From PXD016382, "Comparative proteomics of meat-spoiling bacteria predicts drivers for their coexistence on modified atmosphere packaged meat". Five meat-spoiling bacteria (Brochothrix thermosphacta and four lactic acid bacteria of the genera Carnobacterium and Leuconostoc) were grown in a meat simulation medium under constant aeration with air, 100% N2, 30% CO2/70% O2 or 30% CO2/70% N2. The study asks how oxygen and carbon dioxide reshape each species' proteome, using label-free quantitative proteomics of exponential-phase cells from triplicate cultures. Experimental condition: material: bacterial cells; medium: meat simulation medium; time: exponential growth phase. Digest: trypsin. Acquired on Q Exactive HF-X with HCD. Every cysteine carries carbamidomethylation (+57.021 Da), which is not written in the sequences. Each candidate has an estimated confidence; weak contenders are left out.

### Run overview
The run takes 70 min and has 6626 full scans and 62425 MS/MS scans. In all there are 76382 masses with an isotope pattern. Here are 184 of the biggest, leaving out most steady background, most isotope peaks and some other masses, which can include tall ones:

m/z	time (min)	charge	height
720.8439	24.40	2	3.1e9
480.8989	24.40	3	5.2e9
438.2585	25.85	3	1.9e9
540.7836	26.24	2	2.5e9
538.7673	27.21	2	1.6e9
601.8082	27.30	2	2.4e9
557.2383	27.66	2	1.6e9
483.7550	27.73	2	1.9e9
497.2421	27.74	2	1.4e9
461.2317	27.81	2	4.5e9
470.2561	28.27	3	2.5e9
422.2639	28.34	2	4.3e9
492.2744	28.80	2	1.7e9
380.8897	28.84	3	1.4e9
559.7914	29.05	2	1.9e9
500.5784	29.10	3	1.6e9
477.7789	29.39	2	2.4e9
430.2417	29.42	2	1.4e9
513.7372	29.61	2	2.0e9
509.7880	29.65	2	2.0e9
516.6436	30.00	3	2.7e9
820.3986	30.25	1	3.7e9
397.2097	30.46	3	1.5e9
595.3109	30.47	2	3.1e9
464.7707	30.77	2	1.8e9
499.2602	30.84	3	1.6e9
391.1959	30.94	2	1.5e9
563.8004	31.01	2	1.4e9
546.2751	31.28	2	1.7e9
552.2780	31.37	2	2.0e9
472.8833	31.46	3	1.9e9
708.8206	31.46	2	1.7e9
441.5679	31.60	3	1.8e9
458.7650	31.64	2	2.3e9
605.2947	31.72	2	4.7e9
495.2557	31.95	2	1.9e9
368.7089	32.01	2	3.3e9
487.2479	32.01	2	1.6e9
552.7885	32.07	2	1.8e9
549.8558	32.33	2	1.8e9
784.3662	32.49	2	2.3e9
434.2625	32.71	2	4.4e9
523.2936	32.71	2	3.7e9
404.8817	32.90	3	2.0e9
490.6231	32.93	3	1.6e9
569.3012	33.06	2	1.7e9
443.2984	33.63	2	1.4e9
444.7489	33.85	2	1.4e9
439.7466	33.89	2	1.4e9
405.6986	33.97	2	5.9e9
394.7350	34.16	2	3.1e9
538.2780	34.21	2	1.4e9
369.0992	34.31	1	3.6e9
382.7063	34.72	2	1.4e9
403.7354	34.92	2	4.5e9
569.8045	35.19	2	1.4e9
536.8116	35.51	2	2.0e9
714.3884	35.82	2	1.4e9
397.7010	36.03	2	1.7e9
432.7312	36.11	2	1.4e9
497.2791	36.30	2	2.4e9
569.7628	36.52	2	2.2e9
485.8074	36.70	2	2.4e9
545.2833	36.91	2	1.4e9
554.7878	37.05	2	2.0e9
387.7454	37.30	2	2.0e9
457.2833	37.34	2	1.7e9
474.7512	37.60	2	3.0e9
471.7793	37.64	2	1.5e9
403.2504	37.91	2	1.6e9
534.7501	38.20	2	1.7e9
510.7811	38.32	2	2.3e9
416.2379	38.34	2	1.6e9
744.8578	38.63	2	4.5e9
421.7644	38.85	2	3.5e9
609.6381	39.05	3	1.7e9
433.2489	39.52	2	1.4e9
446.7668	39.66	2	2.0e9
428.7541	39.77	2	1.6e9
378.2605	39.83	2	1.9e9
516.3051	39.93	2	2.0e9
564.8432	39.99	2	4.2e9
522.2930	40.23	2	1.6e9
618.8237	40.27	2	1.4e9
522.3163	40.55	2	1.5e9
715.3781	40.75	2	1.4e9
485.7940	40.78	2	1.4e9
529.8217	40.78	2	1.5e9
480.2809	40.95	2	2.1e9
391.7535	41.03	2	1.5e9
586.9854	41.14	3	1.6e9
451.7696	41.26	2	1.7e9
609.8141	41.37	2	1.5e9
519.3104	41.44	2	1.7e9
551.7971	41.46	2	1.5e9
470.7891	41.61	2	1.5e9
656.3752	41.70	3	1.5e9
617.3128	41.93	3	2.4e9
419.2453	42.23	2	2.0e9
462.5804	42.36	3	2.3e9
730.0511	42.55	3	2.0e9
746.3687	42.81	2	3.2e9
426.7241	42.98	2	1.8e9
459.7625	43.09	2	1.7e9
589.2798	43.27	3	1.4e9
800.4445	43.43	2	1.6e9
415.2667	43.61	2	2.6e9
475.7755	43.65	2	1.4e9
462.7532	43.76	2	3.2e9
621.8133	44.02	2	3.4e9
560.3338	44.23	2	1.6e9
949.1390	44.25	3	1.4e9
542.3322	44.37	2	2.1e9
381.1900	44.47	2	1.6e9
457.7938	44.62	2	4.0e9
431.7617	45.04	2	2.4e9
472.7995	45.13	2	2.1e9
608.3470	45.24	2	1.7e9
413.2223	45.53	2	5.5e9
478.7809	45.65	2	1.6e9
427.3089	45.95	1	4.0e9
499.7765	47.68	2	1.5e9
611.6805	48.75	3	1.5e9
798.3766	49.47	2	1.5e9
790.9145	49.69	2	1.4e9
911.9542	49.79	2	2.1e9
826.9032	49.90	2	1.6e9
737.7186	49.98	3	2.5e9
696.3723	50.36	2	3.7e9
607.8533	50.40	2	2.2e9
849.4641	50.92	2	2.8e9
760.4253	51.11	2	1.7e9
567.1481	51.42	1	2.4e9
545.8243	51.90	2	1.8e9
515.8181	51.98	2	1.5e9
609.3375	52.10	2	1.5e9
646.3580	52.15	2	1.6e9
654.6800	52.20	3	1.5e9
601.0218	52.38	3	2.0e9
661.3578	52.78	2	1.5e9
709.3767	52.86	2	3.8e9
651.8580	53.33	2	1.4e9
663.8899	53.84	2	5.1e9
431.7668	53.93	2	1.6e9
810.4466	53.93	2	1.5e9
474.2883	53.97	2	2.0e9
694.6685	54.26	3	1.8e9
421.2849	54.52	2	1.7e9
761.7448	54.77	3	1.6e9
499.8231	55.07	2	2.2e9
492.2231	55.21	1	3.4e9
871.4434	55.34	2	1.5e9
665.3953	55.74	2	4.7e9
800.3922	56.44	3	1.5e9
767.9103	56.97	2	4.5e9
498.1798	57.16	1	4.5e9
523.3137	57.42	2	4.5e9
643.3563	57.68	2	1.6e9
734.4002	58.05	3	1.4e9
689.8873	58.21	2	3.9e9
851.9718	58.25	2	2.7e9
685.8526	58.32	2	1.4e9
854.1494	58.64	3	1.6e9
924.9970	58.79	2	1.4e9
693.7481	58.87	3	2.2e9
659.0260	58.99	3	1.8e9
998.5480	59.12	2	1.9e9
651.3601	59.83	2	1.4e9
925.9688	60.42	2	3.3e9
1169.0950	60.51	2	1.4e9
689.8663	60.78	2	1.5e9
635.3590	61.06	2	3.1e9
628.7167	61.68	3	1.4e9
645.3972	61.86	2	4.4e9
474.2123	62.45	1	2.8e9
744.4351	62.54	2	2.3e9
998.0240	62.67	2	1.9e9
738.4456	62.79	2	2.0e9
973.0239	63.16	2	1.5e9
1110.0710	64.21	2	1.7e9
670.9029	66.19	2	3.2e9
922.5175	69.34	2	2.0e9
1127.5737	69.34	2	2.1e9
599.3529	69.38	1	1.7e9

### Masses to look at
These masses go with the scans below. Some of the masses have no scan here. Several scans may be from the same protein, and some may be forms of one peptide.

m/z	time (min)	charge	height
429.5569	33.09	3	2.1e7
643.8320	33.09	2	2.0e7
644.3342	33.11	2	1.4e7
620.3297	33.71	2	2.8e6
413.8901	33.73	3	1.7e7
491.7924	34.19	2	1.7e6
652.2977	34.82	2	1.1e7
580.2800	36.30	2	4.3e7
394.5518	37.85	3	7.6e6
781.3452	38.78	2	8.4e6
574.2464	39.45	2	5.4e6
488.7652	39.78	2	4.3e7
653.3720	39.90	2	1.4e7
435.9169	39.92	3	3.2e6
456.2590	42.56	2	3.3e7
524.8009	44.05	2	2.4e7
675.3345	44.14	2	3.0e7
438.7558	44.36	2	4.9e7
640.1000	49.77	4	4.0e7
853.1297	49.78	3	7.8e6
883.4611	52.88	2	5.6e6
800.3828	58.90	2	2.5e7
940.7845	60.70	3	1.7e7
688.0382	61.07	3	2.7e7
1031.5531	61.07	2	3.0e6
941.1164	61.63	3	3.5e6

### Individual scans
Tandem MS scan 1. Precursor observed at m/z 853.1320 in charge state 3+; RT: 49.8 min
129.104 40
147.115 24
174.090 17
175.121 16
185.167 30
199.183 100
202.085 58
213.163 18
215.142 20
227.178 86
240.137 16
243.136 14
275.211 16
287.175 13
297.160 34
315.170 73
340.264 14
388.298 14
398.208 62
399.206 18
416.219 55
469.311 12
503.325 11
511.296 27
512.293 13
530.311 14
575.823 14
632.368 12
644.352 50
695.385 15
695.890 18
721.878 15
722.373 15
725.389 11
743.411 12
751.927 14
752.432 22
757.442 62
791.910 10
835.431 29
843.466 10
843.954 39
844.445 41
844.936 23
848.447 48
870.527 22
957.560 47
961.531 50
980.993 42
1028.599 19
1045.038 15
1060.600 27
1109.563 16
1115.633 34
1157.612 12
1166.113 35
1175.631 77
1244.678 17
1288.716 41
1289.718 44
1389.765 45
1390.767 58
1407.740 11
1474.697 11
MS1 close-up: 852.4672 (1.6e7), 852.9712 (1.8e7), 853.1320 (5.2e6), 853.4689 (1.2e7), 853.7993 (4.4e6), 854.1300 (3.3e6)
Candidates, best first: {"LIIEKPFGHDYESASILNNQIR": 0.99}
Source protein: Glucose-6-phosphate 1-dehydrogenase (zwf, A0AAW9JP76)
What each peak is: 175.121 -> y1, 199.183 -> a2, 227.178 -> b2, 340.264 -> b3, 469.311 -> b4, 530.311 -> y4, 575.823 -> b10++, 644.352 -> y5, 721.878 -> b12++, 722.373 -> b12++ M+1, 757.442 -> y6, 791.910 -> b14-H2O++, 835.431 -> b15-H2O++, 870.527 -> y7, 957.560 -> y8, 980.993 -> y17++, 1028.599 -> y9, 1045.038 -> y18++, 1109.563 -> y19++, 1115.633 -> y10, 1166.113 -> y20++, 1244.678 -> y11, 1407.740 -> y12
Probable second peptide in the scan: NSLTIDVLSEEDLKK, charge 2, m/z 852.47; its peaks: 147.115 -> y1, 202.085 -> b2, 275.211 -> y2, 315.170 -> b3, 388.298 -> y3, 416.219 -> b4, 503.325 -> y4, 632.368 -> y5, 848.447 -> y7, 961.531 -> y8, 1060.600 -> y9, 1175.631 -> y10, 1288.716 -> y11, 1389.765 -> y12

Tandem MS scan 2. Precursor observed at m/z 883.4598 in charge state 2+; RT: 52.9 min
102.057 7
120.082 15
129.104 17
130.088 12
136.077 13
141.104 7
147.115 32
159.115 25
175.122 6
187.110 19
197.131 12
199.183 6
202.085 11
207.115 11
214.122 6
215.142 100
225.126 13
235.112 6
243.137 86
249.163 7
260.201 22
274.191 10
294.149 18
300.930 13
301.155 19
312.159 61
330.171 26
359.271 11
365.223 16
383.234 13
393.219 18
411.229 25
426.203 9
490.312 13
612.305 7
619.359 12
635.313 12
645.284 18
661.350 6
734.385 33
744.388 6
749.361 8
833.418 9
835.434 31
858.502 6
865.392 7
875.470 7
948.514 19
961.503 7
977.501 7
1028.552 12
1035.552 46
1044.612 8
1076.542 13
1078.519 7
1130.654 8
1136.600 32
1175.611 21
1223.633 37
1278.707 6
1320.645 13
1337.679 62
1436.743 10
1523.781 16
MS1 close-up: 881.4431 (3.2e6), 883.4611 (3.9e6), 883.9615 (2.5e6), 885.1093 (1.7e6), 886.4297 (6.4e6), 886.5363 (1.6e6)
Candidates, best first: {"EISVNSTSLTDEMVIK": 0.99}
Source protein: DUF3290 domain-containing protein (RAK27_11060, A0AAW9JX49)
What each peak is: 102.057 -> a1, 129.104 -> y1-H2O, 130.088 -> y1-NH3, 147.115 -> y1, 159.115 -> internal SV-CO, 187.110 -> internal SV, 202.085 -> internal NS, 214.122 -> internal VN, 215.142 -> a2, 225.126 -> b2-H2O, 243.137 -> b2, 260.201 -> y2, 301.155 -> internal SVN, 312.159 -> b3-H2O, 330.171 -> b3, 359.271 -> y3, 411.229 -> b4-H2O, 490.312 -> y4, 612.305 -> b6-H2O, 619.359 -> y5, 734.385 -> y6, 835.434 -> y7, 948.514 -> y8, 1035.552 -> y9, 1136.600 -> y10, 1223.633 -> y11, 1320.645 -> y12-NH3, 1337.679 -> y12, 1436.743 -> y13, 1523.781 -> y14

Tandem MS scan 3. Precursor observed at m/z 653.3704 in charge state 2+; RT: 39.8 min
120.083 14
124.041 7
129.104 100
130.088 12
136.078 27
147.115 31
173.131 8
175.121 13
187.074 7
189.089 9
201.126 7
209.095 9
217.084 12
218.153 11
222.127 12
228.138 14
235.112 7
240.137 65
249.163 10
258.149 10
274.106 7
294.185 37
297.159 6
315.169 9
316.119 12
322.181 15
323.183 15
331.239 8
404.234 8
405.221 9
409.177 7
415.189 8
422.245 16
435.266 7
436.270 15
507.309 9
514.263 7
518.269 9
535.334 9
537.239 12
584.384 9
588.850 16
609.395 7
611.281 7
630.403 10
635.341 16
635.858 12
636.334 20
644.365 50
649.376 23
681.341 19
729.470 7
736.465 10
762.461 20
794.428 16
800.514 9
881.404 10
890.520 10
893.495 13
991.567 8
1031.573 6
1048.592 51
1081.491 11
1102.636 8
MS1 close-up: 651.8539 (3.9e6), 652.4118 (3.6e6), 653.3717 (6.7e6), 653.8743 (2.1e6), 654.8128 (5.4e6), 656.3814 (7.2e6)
Candidates, best first: {"EKGTQINIQFK": 0.99}
Source protein: Glucose-6-phosphate 1-dehydrogenase (zwf, A0AAW9JP76)
What each peak is: 120.083 -> F immonium, 129.104 -> y1-H2O, 130.088 -> y1-NH3, 147.115 -> y1, 228.138 -> internal IN, 240.137 -> b2-H2O, 258.149 -> b2, 294.185 -> y2, 297.159 -> b3-H2O, 315.169 -> b3, 404.234 -> y3-H2O, 405.221 -> y3-NH3, 422.245 -> y3, 535.334 -> y4, 588.850 -> y10++, 644.365 -> prec-H2O++, 649.376 -> y5, 762.461 -> y6, 890.520 -> y7, 991.567 -> y8, 1031.573 -> y9-NH3, 1048.592 -> y9

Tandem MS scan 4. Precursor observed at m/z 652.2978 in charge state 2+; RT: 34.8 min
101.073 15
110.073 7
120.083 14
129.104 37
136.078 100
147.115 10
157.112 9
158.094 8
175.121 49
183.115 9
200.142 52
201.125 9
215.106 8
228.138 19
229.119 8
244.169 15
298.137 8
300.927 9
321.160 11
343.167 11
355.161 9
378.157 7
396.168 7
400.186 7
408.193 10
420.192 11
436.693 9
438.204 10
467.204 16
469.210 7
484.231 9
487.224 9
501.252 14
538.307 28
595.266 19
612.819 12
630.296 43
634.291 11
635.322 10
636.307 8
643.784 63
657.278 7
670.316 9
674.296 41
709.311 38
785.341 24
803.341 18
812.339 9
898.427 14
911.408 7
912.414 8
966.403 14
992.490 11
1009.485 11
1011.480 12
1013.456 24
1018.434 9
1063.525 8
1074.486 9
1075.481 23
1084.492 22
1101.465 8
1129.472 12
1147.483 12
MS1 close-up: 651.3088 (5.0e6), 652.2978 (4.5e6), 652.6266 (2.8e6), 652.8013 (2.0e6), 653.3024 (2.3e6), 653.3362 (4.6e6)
Candidates, best first: {"REWSDEYYR": 0.99}
Source protein: Glucose-6-phosphate 1-dehydrogenase (zwf, A0AAW9JP76)
What each peak is: 136.078 -> Y immonium, 157.112 -> y1-H2O, 158.094 -> y1-NH3, 175.121 -> y1, 321.160 -> y2-NH3, 501.252 -> y3, 630.296 -> y4, 643.784 -> prec-NH3++, 674.296 -> b5, 803.341 -> b6, 966.403 -> b7, 1018.434 -> y7, 1129.472 -> b8, 1147.483 -> y8

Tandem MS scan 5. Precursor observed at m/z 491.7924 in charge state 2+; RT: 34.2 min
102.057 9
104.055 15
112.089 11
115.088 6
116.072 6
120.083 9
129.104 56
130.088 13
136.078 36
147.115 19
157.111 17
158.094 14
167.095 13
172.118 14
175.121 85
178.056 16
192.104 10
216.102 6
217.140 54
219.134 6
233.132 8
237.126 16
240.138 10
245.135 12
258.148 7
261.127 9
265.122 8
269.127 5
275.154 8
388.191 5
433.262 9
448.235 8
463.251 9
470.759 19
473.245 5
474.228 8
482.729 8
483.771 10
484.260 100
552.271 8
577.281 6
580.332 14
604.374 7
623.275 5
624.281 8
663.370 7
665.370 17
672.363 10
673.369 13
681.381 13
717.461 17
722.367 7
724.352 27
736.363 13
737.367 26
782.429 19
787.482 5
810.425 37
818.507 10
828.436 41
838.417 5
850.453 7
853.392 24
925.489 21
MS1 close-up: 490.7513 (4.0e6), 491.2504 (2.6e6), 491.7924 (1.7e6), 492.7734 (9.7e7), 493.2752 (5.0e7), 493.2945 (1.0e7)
Candidates, best first: {"YTLESLKK as its M+1 isotope": 0.65, "YTLLGTVSK as its M+1 isotope": 0.10}
More than one sequence is compatible with the scan.
Source protein: Glycoside hydrolase family 65 protein (RAK27_08015, A0AAW9JY94), if the peptide is right
What each peak is for the leading candidate: 102.057 -> E immonium, 129.104 -> y1-H2O, 130.088 -> y1-NH3, 136.078 -> Y immonium, 147.115 -> y1, 237.126 -> a2, 265.122 -> b2, 604.374 -> y5, 717.461 -> y6, 818.507 -> y7

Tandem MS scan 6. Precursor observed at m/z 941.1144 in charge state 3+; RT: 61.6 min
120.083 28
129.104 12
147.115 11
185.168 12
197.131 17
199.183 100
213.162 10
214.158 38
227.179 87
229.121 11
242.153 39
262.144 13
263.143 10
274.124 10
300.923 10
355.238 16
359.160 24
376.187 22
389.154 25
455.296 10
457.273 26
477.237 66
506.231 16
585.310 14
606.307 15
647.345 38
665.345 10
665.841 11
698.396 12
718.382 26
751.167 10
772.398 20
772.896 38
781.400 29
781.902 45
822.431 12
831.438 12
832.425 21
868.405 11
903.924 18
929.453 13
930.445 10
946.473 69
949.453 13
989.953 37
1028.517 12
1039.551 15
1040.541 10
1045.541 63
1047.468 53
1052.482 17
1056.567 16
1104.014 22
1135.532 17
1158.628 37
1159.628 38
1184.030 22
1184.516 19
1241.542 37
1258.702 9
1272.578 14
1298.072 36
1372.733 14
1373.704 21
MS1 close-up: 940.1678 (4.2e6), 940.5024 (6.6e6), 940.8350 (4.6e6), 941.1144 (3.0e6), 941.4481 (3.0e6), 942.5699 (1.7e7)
Candidates, best first: {"LILDCLN[+0.9840]GDATNFTHWDEVASSWR": 0.99}
Source protein: Glucose-6-phosphate 1-dehydrogenase (zwf, A0AAW9JP76)
What each peak is: 120.083 -> F immonium, 199.183 -> a2, 227.179 -> b2, 389.154 -> internal LDC, 455.296 -> b4, 606.307 -> y5, 868.405 -> y14++, 903.924 -> y15++, 949.453 -> y8, 989.953 -> y17++, 1047.468 -> y18++, 1104.014 -> y19++, 1135.532 -> y9, 1184.030 -> y20++, 1241.542 -> y21++, 1272.578 -> y10, 1298.072 -> y22++

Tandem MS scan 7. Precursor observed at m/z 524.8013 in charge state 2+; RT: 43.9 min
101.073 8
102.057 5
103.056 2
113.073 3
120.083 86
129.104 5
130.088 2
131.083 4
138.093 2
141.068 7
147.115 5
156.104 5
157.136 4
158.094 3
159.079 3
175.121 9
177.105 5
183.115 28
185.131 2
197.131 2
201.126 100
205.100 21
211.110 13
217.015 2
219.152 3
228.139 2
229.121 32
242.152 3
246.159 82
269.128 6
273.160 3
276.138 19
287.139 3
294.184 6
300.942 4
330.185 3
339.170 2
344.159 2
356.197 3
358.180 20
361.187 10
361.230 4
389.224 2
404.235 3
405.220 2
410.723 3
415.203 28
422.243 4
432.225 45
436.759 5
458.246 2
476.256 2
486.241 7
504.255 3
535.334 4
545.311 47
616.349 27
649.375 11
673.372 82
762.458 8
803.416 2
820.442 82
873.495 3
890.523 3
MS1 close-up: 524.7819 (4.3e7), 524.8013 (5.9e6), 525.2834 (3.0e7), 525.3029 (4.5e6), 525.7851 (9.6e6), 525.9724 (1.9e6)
Against scan 3, this peptide measures about 257.14 Da lighter. Shared peaks include scan 3's y1, y2, y3, y4, y5, y6 and y7.
Candidates, best first: {"GTQINIQFK": 0.99}
Source protein: Glucose-6-phosphate 1-dehydrogenase (zwf, A0AAW9JP76)
What each peak is: 101.073 -> Q immonium, 120.083 -> F immonium, 129.104 -> y1-H2O, 130.088 -> y1-NH3, 131.083 -> a2, 141.068 -> b2-H2O, 147.115 -> y1, 159.079 -> b2, 269.128 -> b3-H2O, 287.139 -> b3, 294.184 -> y2, 404.235 -> y3-H2O, 405.220 -> y3-NH3, 422.243 -> y3, 535.334 -> y4, 649.375 -> y5, 762.458 -> y6, 873.495 -> y7-NH3, 890.523 -> y7
Probable second peptide in the scan: EVFGAIADAR, charge 2, m/z 524.78; its peaks: 175.121 -> y1, 229.121 -> b2, 246.159 -> y2, 361.187 -> y3, 432.225 -> y4, 504.255 -> b5, 545.311 -> y5, 616.349 -> y6, 673.372 -> y7, 820.442 -> y8

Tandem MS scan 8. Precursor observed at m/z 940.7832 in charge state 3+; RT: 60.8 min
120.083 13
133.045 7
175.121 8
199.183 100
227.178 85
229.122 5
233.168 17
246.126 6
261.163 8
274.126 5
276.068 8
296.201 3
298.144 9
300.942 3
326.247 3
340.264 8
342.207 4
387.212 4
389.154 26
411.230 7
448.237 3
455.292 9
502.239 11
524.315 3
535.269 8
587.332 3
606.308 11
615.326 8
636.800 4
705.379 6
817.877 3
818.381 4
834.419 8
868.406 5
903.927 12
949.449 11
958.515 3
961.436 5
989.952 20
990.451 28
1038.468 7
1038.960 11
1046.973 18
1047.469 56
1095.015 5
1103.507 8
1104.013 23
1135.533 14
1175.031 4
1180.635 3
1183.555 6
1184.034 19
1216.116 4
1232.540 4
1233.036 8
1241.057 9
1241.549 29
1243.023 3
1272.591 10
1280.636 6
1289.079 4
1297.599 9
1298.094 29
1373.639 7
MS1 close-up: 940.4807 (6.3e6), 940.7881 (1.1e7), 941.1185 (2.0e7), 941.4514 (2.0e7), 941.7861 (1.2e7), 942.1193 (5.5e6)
Compared with scan 6, this peptide measures about 0.99 Da lighter. The peaks in common include that scan's b4, y5, y8, y9, y10, y14++, y15++ and y17++. Shifted by that mass, divided by the ion's charge: that scan's y18++ to 1046.973, y19++ to 1103.507, y21++ to 1241.057, y22++ to 1297.599.
Candidates, best first: {"LILDCLNGDATNFTHWDEVASSWR": 0.99}
Source protein: Glucose-6-phosphate 1-dehydrogenase (zwf, A0AAW9JP76)
What each peak is: 120.083 -> F immonium, 133.045 -> C(cam) immonium, 175.121 -> y1, 199.183 -> a2, 227.178 -> b2, 229.122 -> internal LD, 274.126 -> internal CL, 276.068 -> internal DC, 340.264 -> b3, 342.207 -> internal ILD, 389.154 -> internal LDC, 448.237 -> y3, 455.292 -> b4, 502.239 -> internal ILDC, 535.269 -> y4, 587.332 -> a5, 606.308 -> y5, 615.326 -> b5, 636.800 -> y10++, 705.379 -> y6, 817.877 -> y13++, 818.381 -> y13++ M+1, 834.419 -> y7, 868.406 -> y14++, 903.927 -> y15++, 949.449 -> y8, 961.436 -> y16++, 989.952 -> y17++, 990.451 -> y17++ M+1, 1038.468 -> y18-NH3++, 1046.973 -> y18++, 1103.507 -> y19++, 1135.533 -> y9, 1232.540 -> y21-NH3++, 1233.036 -> y21-NH3++ M+1, 1241.057 -> y21++, 1272.591 -> y10, 1289.079 -> y22-NH3++, 1297.599 -> y22++, 1373.639 -> y11

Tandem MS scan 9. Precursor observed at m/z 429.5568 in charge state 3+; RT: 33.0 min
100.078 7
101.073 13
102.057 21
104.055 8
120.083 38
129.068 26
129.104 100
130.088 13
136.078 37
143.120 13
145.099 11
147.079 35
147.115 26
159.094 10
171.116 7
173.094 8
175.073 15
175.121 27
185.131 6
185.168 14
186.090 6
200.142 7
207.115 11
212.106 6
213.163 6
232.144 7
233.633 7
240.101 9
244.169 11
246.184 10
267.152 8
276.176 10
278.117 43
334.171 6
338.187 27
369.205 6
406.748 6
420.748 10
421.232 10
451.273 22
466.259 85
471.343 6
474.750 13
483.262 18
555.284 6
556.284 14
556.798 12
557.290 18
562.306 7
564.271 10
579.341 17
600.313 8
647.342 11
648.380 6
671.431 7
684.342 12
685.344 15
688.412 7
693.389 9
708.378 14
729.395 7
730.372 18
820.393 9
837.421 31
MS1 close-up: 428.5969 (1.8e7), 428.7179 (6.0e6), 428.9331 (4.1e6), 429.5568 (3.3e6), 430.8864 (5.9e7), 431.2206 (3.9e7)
Candidates, best first: {"SSFKEEQIYR": 0.99}
Source protein: Glucose-6-phosphate 1-dehydrogenase (zwf, A0AAW9JP76)
What each peak is: 101.073 -> Q immonium, 102.057 -> E immonium, 120.083 -> F immonium, 136.078 -> Y immonium, 147.079 -> a2, 175.073 -> b2, 175.121 -> y1, 338.187 -> y2, 451.273 -> y3, 474.750 -> y7-NH3++, 483.262 -> y7++, 556.798 -> y8++, 562.306 -> y4-NH3, 600.313 -> y9++, 708.378 -> y5, 820.393 -> y6-NH3, 837.421 -> y6

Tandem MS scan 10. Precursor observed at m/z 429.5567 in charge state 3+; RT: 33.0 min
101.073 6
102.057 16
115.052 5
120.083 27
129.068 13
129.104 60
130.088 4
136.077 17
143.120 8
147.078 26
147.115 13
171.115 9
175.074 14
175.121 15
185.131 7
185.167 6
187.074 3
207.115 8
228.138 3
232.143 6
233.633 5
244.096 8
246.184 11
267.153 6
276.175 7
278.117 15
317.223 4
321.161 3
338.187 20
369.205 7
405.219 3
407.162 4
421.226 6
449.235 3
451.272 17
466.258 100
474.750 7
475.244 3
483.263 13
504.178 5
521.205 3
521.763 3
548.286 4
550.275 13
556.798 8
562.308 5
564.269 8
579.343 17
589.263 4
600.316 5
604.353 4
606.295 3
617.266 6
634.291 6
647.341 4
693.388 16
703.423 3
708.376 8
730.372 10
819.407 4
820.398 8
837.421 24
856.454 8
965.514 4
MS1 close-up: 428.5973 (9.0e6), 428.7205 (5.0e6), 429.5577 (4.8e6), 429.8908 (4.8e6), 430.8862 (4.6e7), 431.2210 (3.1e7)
The same precursor as scan 9 and at about the same time. Shared peaks include scan 9's y1, y2, y3, y5, y6, y7++, y8++ and y9++.
Candidates, best first: {"SSFKEEQIYR": 0.99}
Source protein: Glucose-6-phosphate 1-dehydrogenase (zwf, A0AAW9JP76)
What each peak is: 101.073 -> Q immonium, 102.057 -> E immonium, 120.083 -> F immonium, 136.077 -> Y immonium, 147.078 -> a2, 175.074 -> b2, 175.121 -> y1, 321.161 -> y2-NH3, 338.187 -> y2, 405.219 -> internal FKE, 451.272 -> y3, 474.750 -> y7-NH3++, 475.244 -> b8++, 483.263 -> y7++, 548.286 -> y8-NH3++, 556.798 -> y8++, 562.308 -> y4-NH3, 600.316 -> y9++, 708.376 -> y5, 819.407 -> y6-H2O, 820.398 -> y6-NH3, 837.421 -> y6, 965.514 -> y7

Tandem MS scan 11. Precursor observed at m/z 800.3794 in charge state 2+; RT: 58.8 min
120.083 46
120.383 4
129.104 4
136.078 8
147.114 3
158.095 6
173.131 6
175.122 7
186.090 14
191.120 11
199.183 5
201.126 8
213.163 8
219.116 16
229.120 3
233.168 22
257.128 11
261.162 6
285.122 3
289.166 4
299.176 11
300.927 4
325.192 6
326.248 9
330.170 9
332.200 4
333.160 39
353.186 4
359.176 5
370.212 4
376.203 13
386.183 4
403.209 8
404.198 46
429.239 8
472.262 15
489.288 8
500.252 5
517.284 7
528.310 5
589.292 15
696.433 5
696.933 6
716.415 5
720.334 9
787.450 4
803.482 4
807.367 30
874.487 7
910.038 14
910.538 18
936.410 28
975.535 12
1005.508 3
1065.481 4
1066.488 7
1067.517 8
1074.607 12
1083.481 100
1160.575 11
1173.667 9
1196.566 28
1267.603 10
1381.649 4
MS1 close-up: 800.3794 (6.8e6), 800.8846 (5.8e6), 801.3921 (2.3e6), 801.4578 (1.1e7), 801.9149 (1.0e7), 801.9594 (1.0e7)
Candidates, best first: {"FANAIFESMWNNR": 0.90}
Source protein: Glucose-6-phosphate 1-dehydrogenase (zwf, A0AAW9JP76)
What each peak is: 120.083 -> F immonium, 158.095 -> y1-NH3, 175.122 -> y1, 186.090 -> internal AN, 191.120 -> a2, 219.116 -> b2, 233.168 -> internal IF-CO, 257.128 -> internal ANA, 261.162 -> internal IF, 289.166 -> y2, 299.176 -> internal NAI, 332.200 -> internal AIF, 333.160 -> b3, 370.212 -> internal ANAI, 376.203 -> a4, 386.183 -> b4-H2O, 403.209 -> y3, 404.198 -> b4, 489.288 -> a5, 500.252 -> b5-NH3, 517.284 -> b5, 589.292 -> y4, 720.334 -> y5, 807.367 -> y6, 936.410 -> y7, 1083.481 -> y8, 1196.566 -> y9, 1267.603 -> y10, 1381.649 -> y11

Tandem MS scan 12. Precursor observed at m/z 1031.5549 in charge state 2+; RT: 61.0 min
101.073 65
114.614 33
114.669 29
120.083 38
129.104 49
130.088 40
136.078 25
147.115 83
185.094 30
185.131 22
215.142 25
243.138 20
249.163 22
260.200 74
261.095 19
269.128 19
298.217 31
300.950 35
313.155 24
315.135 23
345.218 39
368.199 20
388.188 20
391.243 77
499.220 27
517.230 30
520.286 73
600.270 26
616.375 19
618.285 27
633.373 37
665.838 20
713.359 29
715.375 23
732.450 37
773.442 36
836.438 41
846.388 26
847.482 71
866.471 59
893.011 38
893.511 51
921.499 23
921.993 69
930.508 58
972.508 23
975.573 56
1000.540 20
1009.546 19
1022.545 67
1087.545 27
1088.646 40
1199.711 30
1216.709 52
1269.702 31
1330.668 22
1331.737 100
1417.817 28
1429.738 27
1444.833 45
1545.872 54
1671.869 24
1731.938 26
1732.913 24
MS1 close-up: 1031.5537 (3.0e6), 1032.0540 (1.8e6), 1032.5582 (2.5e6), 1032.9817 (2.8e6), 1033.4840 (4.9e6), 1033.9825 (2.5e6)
Candidates, best first: {"TTQGETIDQLKDVIEMIK": 0.99}
Source protein: Thymidylate synthase (thyA, A0AAW9JVE3)
What each peak is: 101.073 -> Q immonium, 129.104 -> y1-H2O, 130.088 -> y1-NH3, 147.115 -> y1, 185.094 -> b2-H2O, 215.142 -> internal TI, 243.138 -> internal IE, 260.200 -> y2, 261.095 -> internal EM, 313.155 -> b3-H2O, 315.135 -> internal QGE, 388.188 -> b4, 391.243 -> y3, 499.220 -> b5-H2O, 517.230 -> b5, 520.286 -> y4, 600.270 -> b6-H2O, 618.285 -> b6, 633.373 -> y5, 665.838 -> b12++, 713.359 -> b7-H2O, 715.375 -> b13++, 732.450 -> y6, 773.442 -> y13++, 836.438 -> b15++, 846.388 -> b8, 847.482 -> y7, 866.471 -> y15++, 921.499 -> y16-H2O++, 921.993 -> y16-NH3++, 930.508 -> y16++, 972.508 -> y17-NH3++, 975.573 -> y8, 1022.545 -> prec-H2O++, 1087.545 -> b10, 1088.646 -> y9, 1216.709 -> y10, 1330.668 -> b12, 1331.737 -> y11, 1429.738 -> b13, 1444.833 -> y12, 1545.872 -> y13, 1671.869 -> b15, 1731.938 -> y15

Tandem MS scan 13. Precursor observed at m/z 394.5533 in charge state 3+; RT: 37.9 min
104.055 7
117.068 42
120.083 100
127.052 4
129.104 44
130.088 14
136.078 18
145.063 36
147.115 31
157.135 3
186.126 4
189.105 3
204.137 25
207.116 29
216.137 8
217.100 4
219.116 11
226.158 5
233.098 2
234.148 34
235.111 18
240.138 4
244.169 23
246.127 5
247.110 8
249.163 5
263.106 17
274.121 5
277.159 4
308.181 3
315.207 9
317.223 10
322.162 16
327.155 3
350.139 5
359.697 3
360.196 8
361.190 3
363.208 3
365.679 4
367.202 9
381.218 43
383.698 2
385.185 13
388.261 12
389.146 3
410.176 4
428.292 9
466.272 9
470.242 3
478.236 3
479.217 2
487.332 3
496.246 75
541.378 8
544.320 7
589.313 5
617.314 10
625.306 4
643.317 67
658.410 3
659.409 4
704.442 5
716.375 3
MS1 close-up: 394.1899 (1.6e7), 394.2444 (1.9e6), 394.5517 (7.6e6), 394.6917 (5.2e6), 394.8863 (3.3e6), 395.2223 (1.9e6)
Candidates, best first: {"ERPSFVVYGK": 0.85}
Source protein: Gfo/Idh/MocA family oxidoreductase (RAK27_04120, A0AAW9JN43)
What each peak is: 120.083 -> F immonium, 129.104 -> y1-H2O, 130.088 -> y1-NH3, 136.078 -> Y immonium, 147.115 -> y1, 186.126 -> y2-H2O, 204.137 -> y2, 367.202 -> y3, 466.272 -> y4, 470.242 -> b4, 589.313 -> a5, 617.314 -> b5, 716.375 -> b6

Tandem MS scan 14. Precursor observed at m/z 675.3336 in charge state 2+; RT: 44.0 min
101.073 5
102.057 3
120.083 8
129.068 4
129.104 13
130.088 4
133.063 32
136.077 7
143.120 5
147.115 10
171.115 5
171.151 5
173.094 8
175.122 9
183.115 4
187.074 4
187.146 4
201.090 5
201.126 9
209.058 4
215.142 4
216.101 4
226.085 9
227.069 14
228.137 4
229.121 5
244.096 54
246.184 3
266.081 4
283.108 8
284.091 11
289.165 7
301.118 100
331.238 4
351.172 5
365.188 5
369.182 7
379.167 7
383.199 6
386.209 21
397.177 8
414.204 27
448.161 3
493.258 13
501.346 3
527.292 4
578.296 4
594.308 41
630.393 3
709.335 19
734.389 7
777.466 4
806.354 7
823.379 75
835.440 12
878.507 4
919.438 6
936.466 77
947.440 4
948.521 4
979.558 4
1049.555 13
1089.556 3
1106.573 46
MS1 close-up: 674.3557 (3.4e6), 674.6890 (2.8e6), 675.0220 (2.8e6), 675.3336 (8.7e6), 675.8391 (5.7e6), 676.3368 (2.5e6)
Candidates, best first: {"DQGLINDTGFNR": 0.99}
Source protein: Glucose-6-phosphate 1-dehydrogenase (zwf, A0AAW9JP76)
What each peak is: 101.073 -> Q immonium, 120.083 -> F immonium, 143.120 -> internal GL-CO, 171.115 -> internal GL, 175.122 -> y1, 216.101 -> a2, 226.085 -> b2-H2O, 227.069 -> b2-NH3, 228.137 -> internal IN, 244.096 -> b2, 283.108 -> b3-H2O, 284.091 -> b3-NH3, 289.165 -> y2, 301.118 -> b3, 386.209 -> a4, 397.177 -> b4-NH3, 414.204 -> b4, 493.258 -> y4, 527.292 -> b5, 594.308 -> y5, 709.335 -> y6, 806.354 -> y7-NH3, 823.379 -> y7, 919.438 -> y8-NH3, 936.466 -> y8, 1049.555 -> y9, 1089.556 -> y10-NH3, 1106.573 -> y10
Probable second peptide in the scan: EGLTITGVTTSNR, charge 2, m/z 674.87; its peaks: 187.074 -> b2, 578.296 -> y5, 734.389 -> y7, 835.440 -> y8, 948.521 -> y9

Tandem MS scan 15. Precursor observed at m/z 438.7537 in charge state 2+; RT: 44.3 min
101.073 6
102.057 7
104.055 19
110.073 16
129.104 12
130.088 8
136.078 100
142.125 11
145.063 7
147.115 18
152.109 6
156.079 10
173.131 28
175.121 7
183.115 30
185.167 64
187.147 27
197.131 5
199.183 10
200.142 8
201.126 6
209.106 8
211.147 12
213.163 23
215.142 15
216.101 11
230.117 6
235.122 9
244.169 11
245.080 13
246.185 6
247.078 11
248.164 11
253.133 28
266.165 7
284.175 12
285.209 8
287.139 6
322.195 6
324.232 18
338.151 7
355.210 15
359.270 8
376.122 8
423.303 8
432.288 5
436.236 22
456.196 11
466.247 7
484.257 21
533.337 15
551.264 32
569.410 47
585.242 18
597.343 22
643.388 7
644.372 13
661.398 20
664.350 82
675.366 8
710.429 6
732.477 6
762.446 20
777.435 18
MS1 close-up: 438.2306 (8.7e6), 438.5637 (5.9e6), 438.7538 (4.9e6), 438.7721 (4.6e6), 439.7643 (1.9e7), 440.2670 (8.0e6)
Candidates, best first: {"VLIDNFR": 0.85}
Source protein: Glucose-6-phosphate 1-dehydrogenase (zwf, A0AAW9JP76)
What each peak is: 175.121 -> y1, 185.167 -> a2, 213.163 -> b2, 322.195 -> y2, 436.236 -> y3, 551.264 -> y4, 664.350 -> y5, 777.435 -> y6

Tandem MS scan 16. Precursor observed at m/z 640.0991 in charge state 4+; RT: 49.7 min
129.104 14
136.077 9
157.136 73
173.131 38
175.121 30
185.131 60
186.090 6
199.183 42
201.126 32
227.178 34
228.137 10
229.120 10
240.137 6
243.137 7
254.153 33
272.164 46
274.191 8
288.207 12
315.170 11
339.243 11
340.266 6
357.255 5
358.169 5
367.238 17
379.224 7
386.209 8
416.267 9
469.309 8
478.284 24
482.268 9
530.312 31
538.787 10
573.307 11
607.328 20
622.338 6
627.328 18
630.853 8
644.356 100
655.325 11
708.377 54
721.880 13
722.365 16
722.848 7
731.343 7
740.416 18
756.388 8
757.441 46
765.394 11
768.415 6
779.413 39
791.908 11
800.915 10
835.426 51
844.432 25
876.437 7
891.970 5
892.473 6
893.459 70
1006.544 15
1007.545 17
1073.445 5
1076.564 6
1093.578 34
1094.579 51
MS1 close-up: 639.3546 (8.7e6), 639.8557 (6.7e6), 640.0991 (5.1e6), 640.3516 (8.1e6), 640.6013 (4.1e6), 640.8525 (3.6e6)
Same neutral mass as scan 1, in a different charge state and at about the same time. Recurring here: scan 1's b2, b3, b4, b12++, y1, y4, y5 and y6.
Candidates, best first: {"LIIEKPFGHDYESASILNNQIR": 0.99}
Source protein: Glucose-6-phosphate 1-dehydrogenase (zwf, A0AAW9JP76)
What each peak is: 136.077 -> Y immonium, 175.121 -> y1, 199.183 -> a2, 227.178 -> b2, 288.207 -> y2, 340.266 -> b3, 379.224 -> y6++, 416.267 -> y3, 469.309 -> b4, 530.312 -> y4, 627.328 -> y5-NH3, 644.356 -> y5, 721.880 -> b12++, 740.416 -> y6-NH3, 756.388 -> b13-H2O++, 757.441 -> y6, 765.394 -> b13++, 791.908 -> b14-H2O++, 800.915 -> b14++, 835.426 -> b15-H2O++, 844.432 -> b15++, 891.970 -> b16-H2O++, 892.473 -> b16-H2O++ M+1
Probable second peptide in the scan: ALSLNATEGFVR, charge 2, m/z 639.35; its peaks: 185.131 -> b2, 272.164 -> b3, 274.191 -> y2, 478.284 -> y4, 607.328 -> y5, 708.377 -> y6, 779.413 -> y7, 893.459 -> y8, 1006.544 -> y9, 1093.578 -> y10

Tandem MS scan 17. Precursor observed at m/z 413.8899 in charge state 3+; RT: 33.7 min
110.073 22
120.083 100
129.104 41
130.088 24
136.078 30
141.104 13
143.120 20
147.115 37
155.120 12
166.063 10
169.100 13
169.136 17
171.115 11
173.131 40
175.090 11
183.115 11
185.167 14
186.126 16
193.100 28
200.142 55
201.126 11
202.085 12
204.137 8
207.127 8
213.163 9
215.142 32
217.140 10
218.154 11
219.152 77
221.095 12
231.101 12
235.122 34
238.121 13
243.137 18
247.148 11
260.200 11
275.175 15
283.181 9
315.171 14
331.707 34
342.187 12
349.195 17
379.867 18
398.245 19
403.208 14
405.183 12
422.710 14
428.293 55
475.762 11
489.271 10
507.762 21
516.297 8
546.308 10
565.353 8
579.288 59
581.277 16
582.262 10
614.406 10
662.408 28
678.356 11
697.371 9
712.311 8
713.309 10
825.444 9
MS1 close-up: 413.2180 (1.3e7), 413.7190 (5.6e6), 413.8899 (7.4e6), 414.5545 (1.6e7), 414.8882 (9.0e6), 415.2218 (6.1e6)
Candidates, best first: {"IEGYDPHPAIK": 0.99}
Source protein: Thymidylate synthase (thyA, A0AAW9JVE3)
What each peak is: 110.073 -> H immonium, 129.104 -> y1-H2O, 130.088 -> y1-NH3, 136.078 -> Y immonium, 147.115 -> y1, 215.142 -> a2, 243.137 -> b2, 260.200 -> y2, 283.181 -> y5++, 331.707 -> y6++, 428.293 -> y4, 516.297 -> internal PHPAI, 565.353 -> y5, 662.408 -> y6
Probable second peptide in the scan: NIGIM[+15.9949]AHVDAGK, charge 3, m/z 414.55; its peaks: 204.137 -> y2, 275.175 -> y3, 398.245 -> b4, 489.271 -> y5, 697.371 -> y7

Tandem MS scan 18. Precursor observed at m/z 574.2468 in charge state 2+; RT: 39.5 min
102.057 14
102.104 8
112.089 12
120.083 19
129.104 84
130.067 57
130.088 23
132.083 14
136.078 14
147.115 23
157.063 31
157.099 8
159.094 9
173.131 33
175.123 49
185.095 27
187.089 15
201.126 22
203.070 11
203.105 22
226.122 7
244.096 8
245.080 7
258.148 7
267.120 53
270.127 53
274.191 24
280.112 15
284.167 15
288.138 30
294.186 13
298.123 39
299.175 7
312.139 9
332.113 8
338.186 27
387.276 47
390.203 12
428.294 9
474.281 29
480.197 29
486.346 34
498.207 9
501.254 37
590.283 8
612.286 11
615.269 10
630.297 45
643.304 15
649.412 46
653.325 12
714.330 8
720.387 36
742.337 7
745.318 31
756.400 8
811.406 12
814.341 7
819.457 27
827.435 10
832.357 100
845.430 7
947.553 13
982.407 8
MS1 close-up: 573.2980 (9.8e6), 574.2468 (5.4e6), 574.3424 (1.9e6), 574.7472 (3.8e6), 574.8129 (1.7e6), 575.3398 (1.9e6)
Compared with scan 4, this peptide measures about 156.10 Da lighter. Shared peaks include scan 4's y1, y3 and y4.
Candidates, best first: {"EWSDEYYR": 0.99}
Source protein: Glucose-6-phosphate 1-dehydrogenase (zwf, A0AAW9JP76)
What each peak is: 102.057 -> a1, 112.089 -> R-NH3 immonium, 136.078 -> Y immonium, 159.094 -> W immonium, 175.123 -> y1, 288.138 -> a2, 298.123 -> b2-H2O, 332.113 -> internal SDE, 338.186 -> y2, 501.254 -> y3, 612.286 -> y4-H2O, 630.297 -> y4, 745.318 -> y5, 814.341 -> y6-H2O, 832.357 -> y6
Probable second peptide in the scan: TVKVGINGFGR, charge 2, m/z 574.34; its peaks: 201.126 -> b2, 428.294 -> b4, 720.387 -> y7, 819.457 -> y8, 947.553 -> y9

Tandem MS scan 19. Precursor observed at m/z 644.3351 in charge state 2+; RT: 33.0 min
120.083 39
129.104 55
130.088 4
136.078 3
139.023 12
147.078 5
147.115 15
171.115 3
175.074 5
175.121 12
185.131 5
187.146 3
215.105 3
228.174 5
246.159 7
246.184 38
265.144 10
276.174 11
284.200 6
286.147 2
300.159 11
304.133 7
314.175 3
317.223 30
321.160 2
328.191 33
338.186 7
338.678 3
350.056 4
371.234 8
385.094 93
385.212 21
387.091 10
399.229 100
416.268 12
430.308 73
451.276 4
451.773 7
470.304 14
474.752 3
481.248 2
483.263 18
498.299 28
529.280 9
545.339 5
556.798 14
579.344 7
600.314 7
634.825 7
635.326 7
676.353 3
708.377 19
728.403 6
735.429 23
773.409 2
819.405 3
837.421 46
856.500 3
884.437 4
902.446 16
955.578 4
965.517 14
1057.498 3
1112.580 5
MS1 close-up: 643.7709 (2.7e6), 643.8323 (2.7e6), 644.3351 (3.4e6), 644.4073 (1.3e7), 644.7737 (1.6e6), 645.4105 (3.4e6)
Candidates, best first: {"SSFKEEQIYR as its M+1 isotope": 0.99}
Source protein: Glucose-6-phosphate 1-dehydrogenase (zwf, A0AAW9JP76)
What each peak is: 120.083 -> F immonium, 136.078 -> Y immonium, 147.078 -> a2, 175.074 -> b2, 175.121 -> y1, 304.133 -> b3-H2O, 321.160 -> y2-NH3, 338.186 -> y2, 451.276 -> y3, 474.752 -> y7-NH3++, 483.263 -> y7++, 556.798 -> y8++, 600.314 -> y9++, 634.825 -> prec-H2O++, 635.326 -> prec-H2O++ M+1, 708.377 -> y5, 819.405 -> y6-H2O, 837.421 -> y6, 965.517 -> y7, 1112.580 -> y8

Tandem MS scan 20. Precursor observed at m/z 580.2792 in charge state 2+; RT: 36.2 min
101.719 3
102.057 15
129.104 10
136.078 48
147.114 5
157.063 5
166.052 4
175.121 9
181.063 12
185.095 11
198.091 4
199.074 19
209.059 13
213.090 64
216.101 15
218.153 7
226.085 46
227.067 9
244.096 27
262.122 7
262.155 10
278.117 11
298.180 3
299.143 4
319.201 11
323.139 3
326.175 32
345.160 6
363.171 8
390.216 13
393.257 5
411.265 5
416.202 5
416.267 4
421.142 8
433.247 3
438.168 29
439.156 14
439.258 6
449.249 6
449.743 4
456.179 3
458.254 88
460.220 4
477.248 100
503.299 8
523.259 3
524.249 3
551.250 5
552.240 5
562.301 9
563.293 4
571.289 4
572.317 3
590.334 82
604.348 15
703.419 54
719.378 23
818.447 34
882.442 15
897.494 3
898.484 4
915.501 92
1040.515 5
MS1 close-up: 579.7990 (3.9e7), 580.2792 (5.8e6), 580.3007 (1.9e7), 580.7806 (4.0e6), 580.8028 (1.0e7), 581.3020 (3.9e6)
Candidates, best first: {"GGYYDTSGALR": 0.90}
Source protein: Glucose-6-phosphate 1-dehydrogenase (zwf, A0AAW9JP76)
What each peak is: 136.078 -> Y immonium, 175.121 -> y1, 278.117 -> b3, 416.267 -> y4, 503.299 -> y5, 523.259 -> y9++, 604.348 -> y6, 719.378 -> y7, 882.442 -> y8
Probable second peptide in the scan: ENPDILSQSR, charge 2, m/z 579.80; its peaks: 244.096 -> b2, 262.155 -> y2, 390.216 -> y3, 456.179 -> b4, 477.248 -> y4, 590.334 -> y5, 703.419 -> y6, 818.447 -> y7, 915.501 -> y8

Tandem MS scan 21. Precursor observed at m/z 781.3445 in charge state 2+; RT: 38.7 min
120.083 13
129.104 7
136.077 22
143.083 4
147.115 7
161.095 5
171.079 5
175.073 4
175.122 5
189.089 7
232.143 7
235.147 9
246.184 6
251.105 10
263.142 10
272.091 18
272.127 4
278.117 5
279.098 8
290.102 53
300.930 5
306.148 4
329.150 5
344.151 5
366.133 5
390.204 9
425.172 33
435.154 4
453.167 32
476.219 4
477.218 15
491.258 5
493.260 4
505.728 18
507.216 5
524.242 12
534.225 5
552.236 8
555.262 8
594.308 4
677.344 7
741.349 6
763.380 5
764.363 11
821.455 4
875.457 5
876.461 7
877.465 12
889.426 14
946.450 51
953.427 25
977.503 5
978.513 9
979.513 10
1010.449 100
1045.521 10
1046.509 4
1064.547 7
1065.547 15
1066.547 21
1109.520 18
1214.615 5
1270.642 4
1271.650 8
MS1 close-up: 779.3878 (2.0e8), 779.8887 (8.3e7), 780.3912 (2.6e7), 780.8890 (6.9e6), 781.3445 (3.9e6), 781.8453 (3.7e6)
Candidates, best first: {"SSDYVGPDM[+15.9949]TNFGR": 0.99}
Source protein: Thymidylate synthase (thyA, A0AAW9JVE3)
What each peak is: 120.083 -> F immonium, 136.077 -> Y immonium, 175.073 -> b2, 175.122 -> y1, 232.143 -> y2, 235.147 -> internal YV-CO, 263.142 -> internal YV, 272.091 -> b3-H2O, 290.102 -> b3, 366.133 -> internal SDY, 425.172 -> a4, 435.154 -> b4-H2O, 453.167 -> b4, 477.218 -> y8++, 493.260 -> y4, 505.728 -> y9++, 524.242 -> a5, 534.225 -> b5-H2O, 552.236 -> b5, 555.262 -> y10++, 594.308 -> y5, 677.344 -> y6-CH4SO, 741.349 -> y6, 889.426 -> y8-CH4SO, 946.450 -> y9-CH4SO, 953.427 -> y8, 1010.449 -> y9, 1045.521 -> y10-CH4SO, 1109.520 -> y10

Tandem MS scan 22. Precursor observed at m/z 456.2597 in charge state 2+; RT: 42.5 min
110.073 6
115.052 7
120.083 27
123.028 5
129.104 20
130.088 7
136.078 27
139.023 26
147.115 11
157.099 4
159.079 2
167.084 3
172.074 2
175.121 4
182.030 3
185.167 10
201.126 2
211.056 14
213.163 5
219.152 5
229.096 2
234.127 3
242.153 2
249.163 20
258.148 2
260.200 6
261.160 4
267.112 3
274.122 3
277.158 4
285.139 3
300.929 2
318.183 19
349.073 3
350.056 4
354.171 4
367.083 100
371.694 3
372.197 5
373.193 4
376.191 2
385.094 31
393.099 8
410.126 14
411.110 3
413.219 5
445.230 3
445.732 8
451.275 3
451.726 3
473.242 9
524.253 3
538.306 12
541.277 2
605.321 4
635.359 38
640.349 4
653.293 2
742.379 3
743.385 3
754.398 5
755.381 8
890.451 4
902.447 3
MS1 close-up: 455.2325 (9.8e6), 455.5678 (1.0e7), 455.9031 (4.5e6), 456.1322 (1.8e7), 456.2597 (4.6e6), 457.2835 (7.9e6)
Candidates, best first: {"LYPSLYR": 0.90}
Source protein: Glucose-6-phosphate 1-dehydrogenase (zwf, A0AAW9JP76)
What each peak is: 136.078 -> Y immonium, 175.121 -> y1, 249.163 -> a2, 277.158 -> b2, 318.183 -> y5++, 451.275 -> y3, 538.306 -> y4, 635.359 -> y5

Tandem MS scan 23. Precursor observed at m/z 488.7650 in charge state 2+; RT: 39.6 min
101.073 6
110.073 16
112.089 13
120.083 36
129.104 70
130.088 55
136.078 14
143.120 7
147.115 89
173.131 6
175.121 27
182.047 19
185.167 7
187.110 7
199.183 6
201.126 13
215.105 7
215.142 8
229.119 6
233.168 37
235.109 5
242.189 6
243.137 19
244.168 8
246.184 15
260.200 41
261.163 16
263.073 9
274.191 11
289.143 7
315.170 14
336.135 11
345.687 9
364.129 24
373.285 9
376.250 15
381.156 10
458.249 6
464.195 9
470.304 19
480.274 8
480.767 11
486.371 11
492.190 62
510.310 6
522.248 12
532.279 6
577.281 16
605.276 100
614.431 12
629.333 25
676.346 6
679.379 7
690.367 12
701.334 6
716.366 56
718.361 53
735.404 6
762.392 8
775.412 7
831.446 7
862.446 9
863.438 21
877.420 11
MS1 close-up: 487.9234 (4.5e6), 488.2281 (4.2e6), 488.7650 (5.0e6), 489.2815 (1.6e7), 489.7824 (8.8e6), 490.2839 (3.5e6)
Candidates, best first: {"IFSPEEVR": 0.99}
Source protein: Glucose-6-phosphate 1-dehydrogenase (zwf, A0AAW9JP76)
What each peak is: 112.089 -> R-NH3 immonium, 120.083 -> F immonium, 175.121 -> y1, 233.168 -> a2, 261.163 -> b2, 274.191 -> y2, 315.170 -> y5++, 532.279 -> y4, 629.333 -> y5, 716.366 -> y6, 863.438 -> y7

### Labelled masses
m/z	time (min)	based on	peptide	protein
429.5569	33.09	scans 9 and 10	SSFKEEQIYR	zwf
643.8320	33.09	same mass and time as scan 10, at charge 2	SSFKEEQIYR	zwf
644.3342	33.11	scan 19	SSFKEEQIYR as its M+1 isotope	zwf
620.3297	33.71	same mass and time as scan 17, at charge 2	IEGYDPHPAIK	thyA
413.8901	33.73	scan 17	IEGYDPHPAIK	thyA
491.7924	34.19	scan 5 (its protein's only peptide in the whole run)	YTLESLKK as its M+1 isotope (uncertain)	Glycoside hydrolase family 65 protein (A0AAW9JY94), if the peptide is right (rests on one peptide)
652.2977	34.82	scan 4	REWSDEYYR	zwf
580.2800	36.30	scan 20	GGYYDTSGALR	zwf
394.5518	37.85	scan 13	ERPSFVVYGK	Gfo/Idh/MocA family oxidoreductase (A0AAW9JN43)
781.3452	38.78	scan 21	SSDYVGPDM[+15.9949]TNFGR	thyA
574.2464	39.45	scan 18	EWSDEYYR	zwf
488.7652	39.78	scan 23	IFSPEEVR	zwf
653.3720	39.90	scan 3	EKGTQINIQFK	zwf
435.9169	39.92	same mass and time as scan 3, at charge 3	EKGTQINIQFK	zwf
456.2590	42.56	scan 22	LYPSLYR	zwf
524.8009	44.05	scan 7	GTQINIQFK	zwf
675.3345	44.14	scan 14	DQGLINDTGFNR	zwf
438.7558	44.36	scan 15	VLIDNFR	zwf
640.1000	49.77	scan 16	LIIEKPFGHDYESASILNNQIR	zwf
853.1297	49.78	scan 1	LIIEKPFGHDYESASILNNQIR	zwf
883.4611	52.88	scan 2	EISVNSTSLTDEMVIK	DUF3290 domain-containing protein (A0AAW9JX49)
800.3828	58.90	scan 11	FANAIFESMWNNR	zwf
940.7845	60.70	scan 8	LILDCLNGDATNFTHWDEVASSWR	zwf
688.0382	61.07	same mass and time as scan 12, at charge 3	TTQGETIDQLKDVIEMIK	thyA
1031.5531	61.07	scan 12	TTQGETIDQLKDVIEMIK	thyA
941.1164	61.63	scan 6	LILDCLN[+0.9840]GDATNFTHWDEVASSWR	zwf

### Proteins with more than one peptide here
- Scans 1, 3, 4, 6, 7, 8, 9, 10, 11, 14, 15, 16, 18, 19, 20, 22 and 23: 13 peptides of Glucose-6-phosphate 1-dehydrogenase (zwf, A0AAW9JP76). These scans cover residues 23-29, 48-56, 133-176, 194-206, 225-235, 275-282, 323-329, 345-355 and 424-447 of its 493 residues.
- Scans 12, 17 and 21: 3 peptides of Thymidylate synthase (thyA, A0AAW9JVE3). These scans cover residues 92-105, 154-171 and 300-310 of its 315 residues.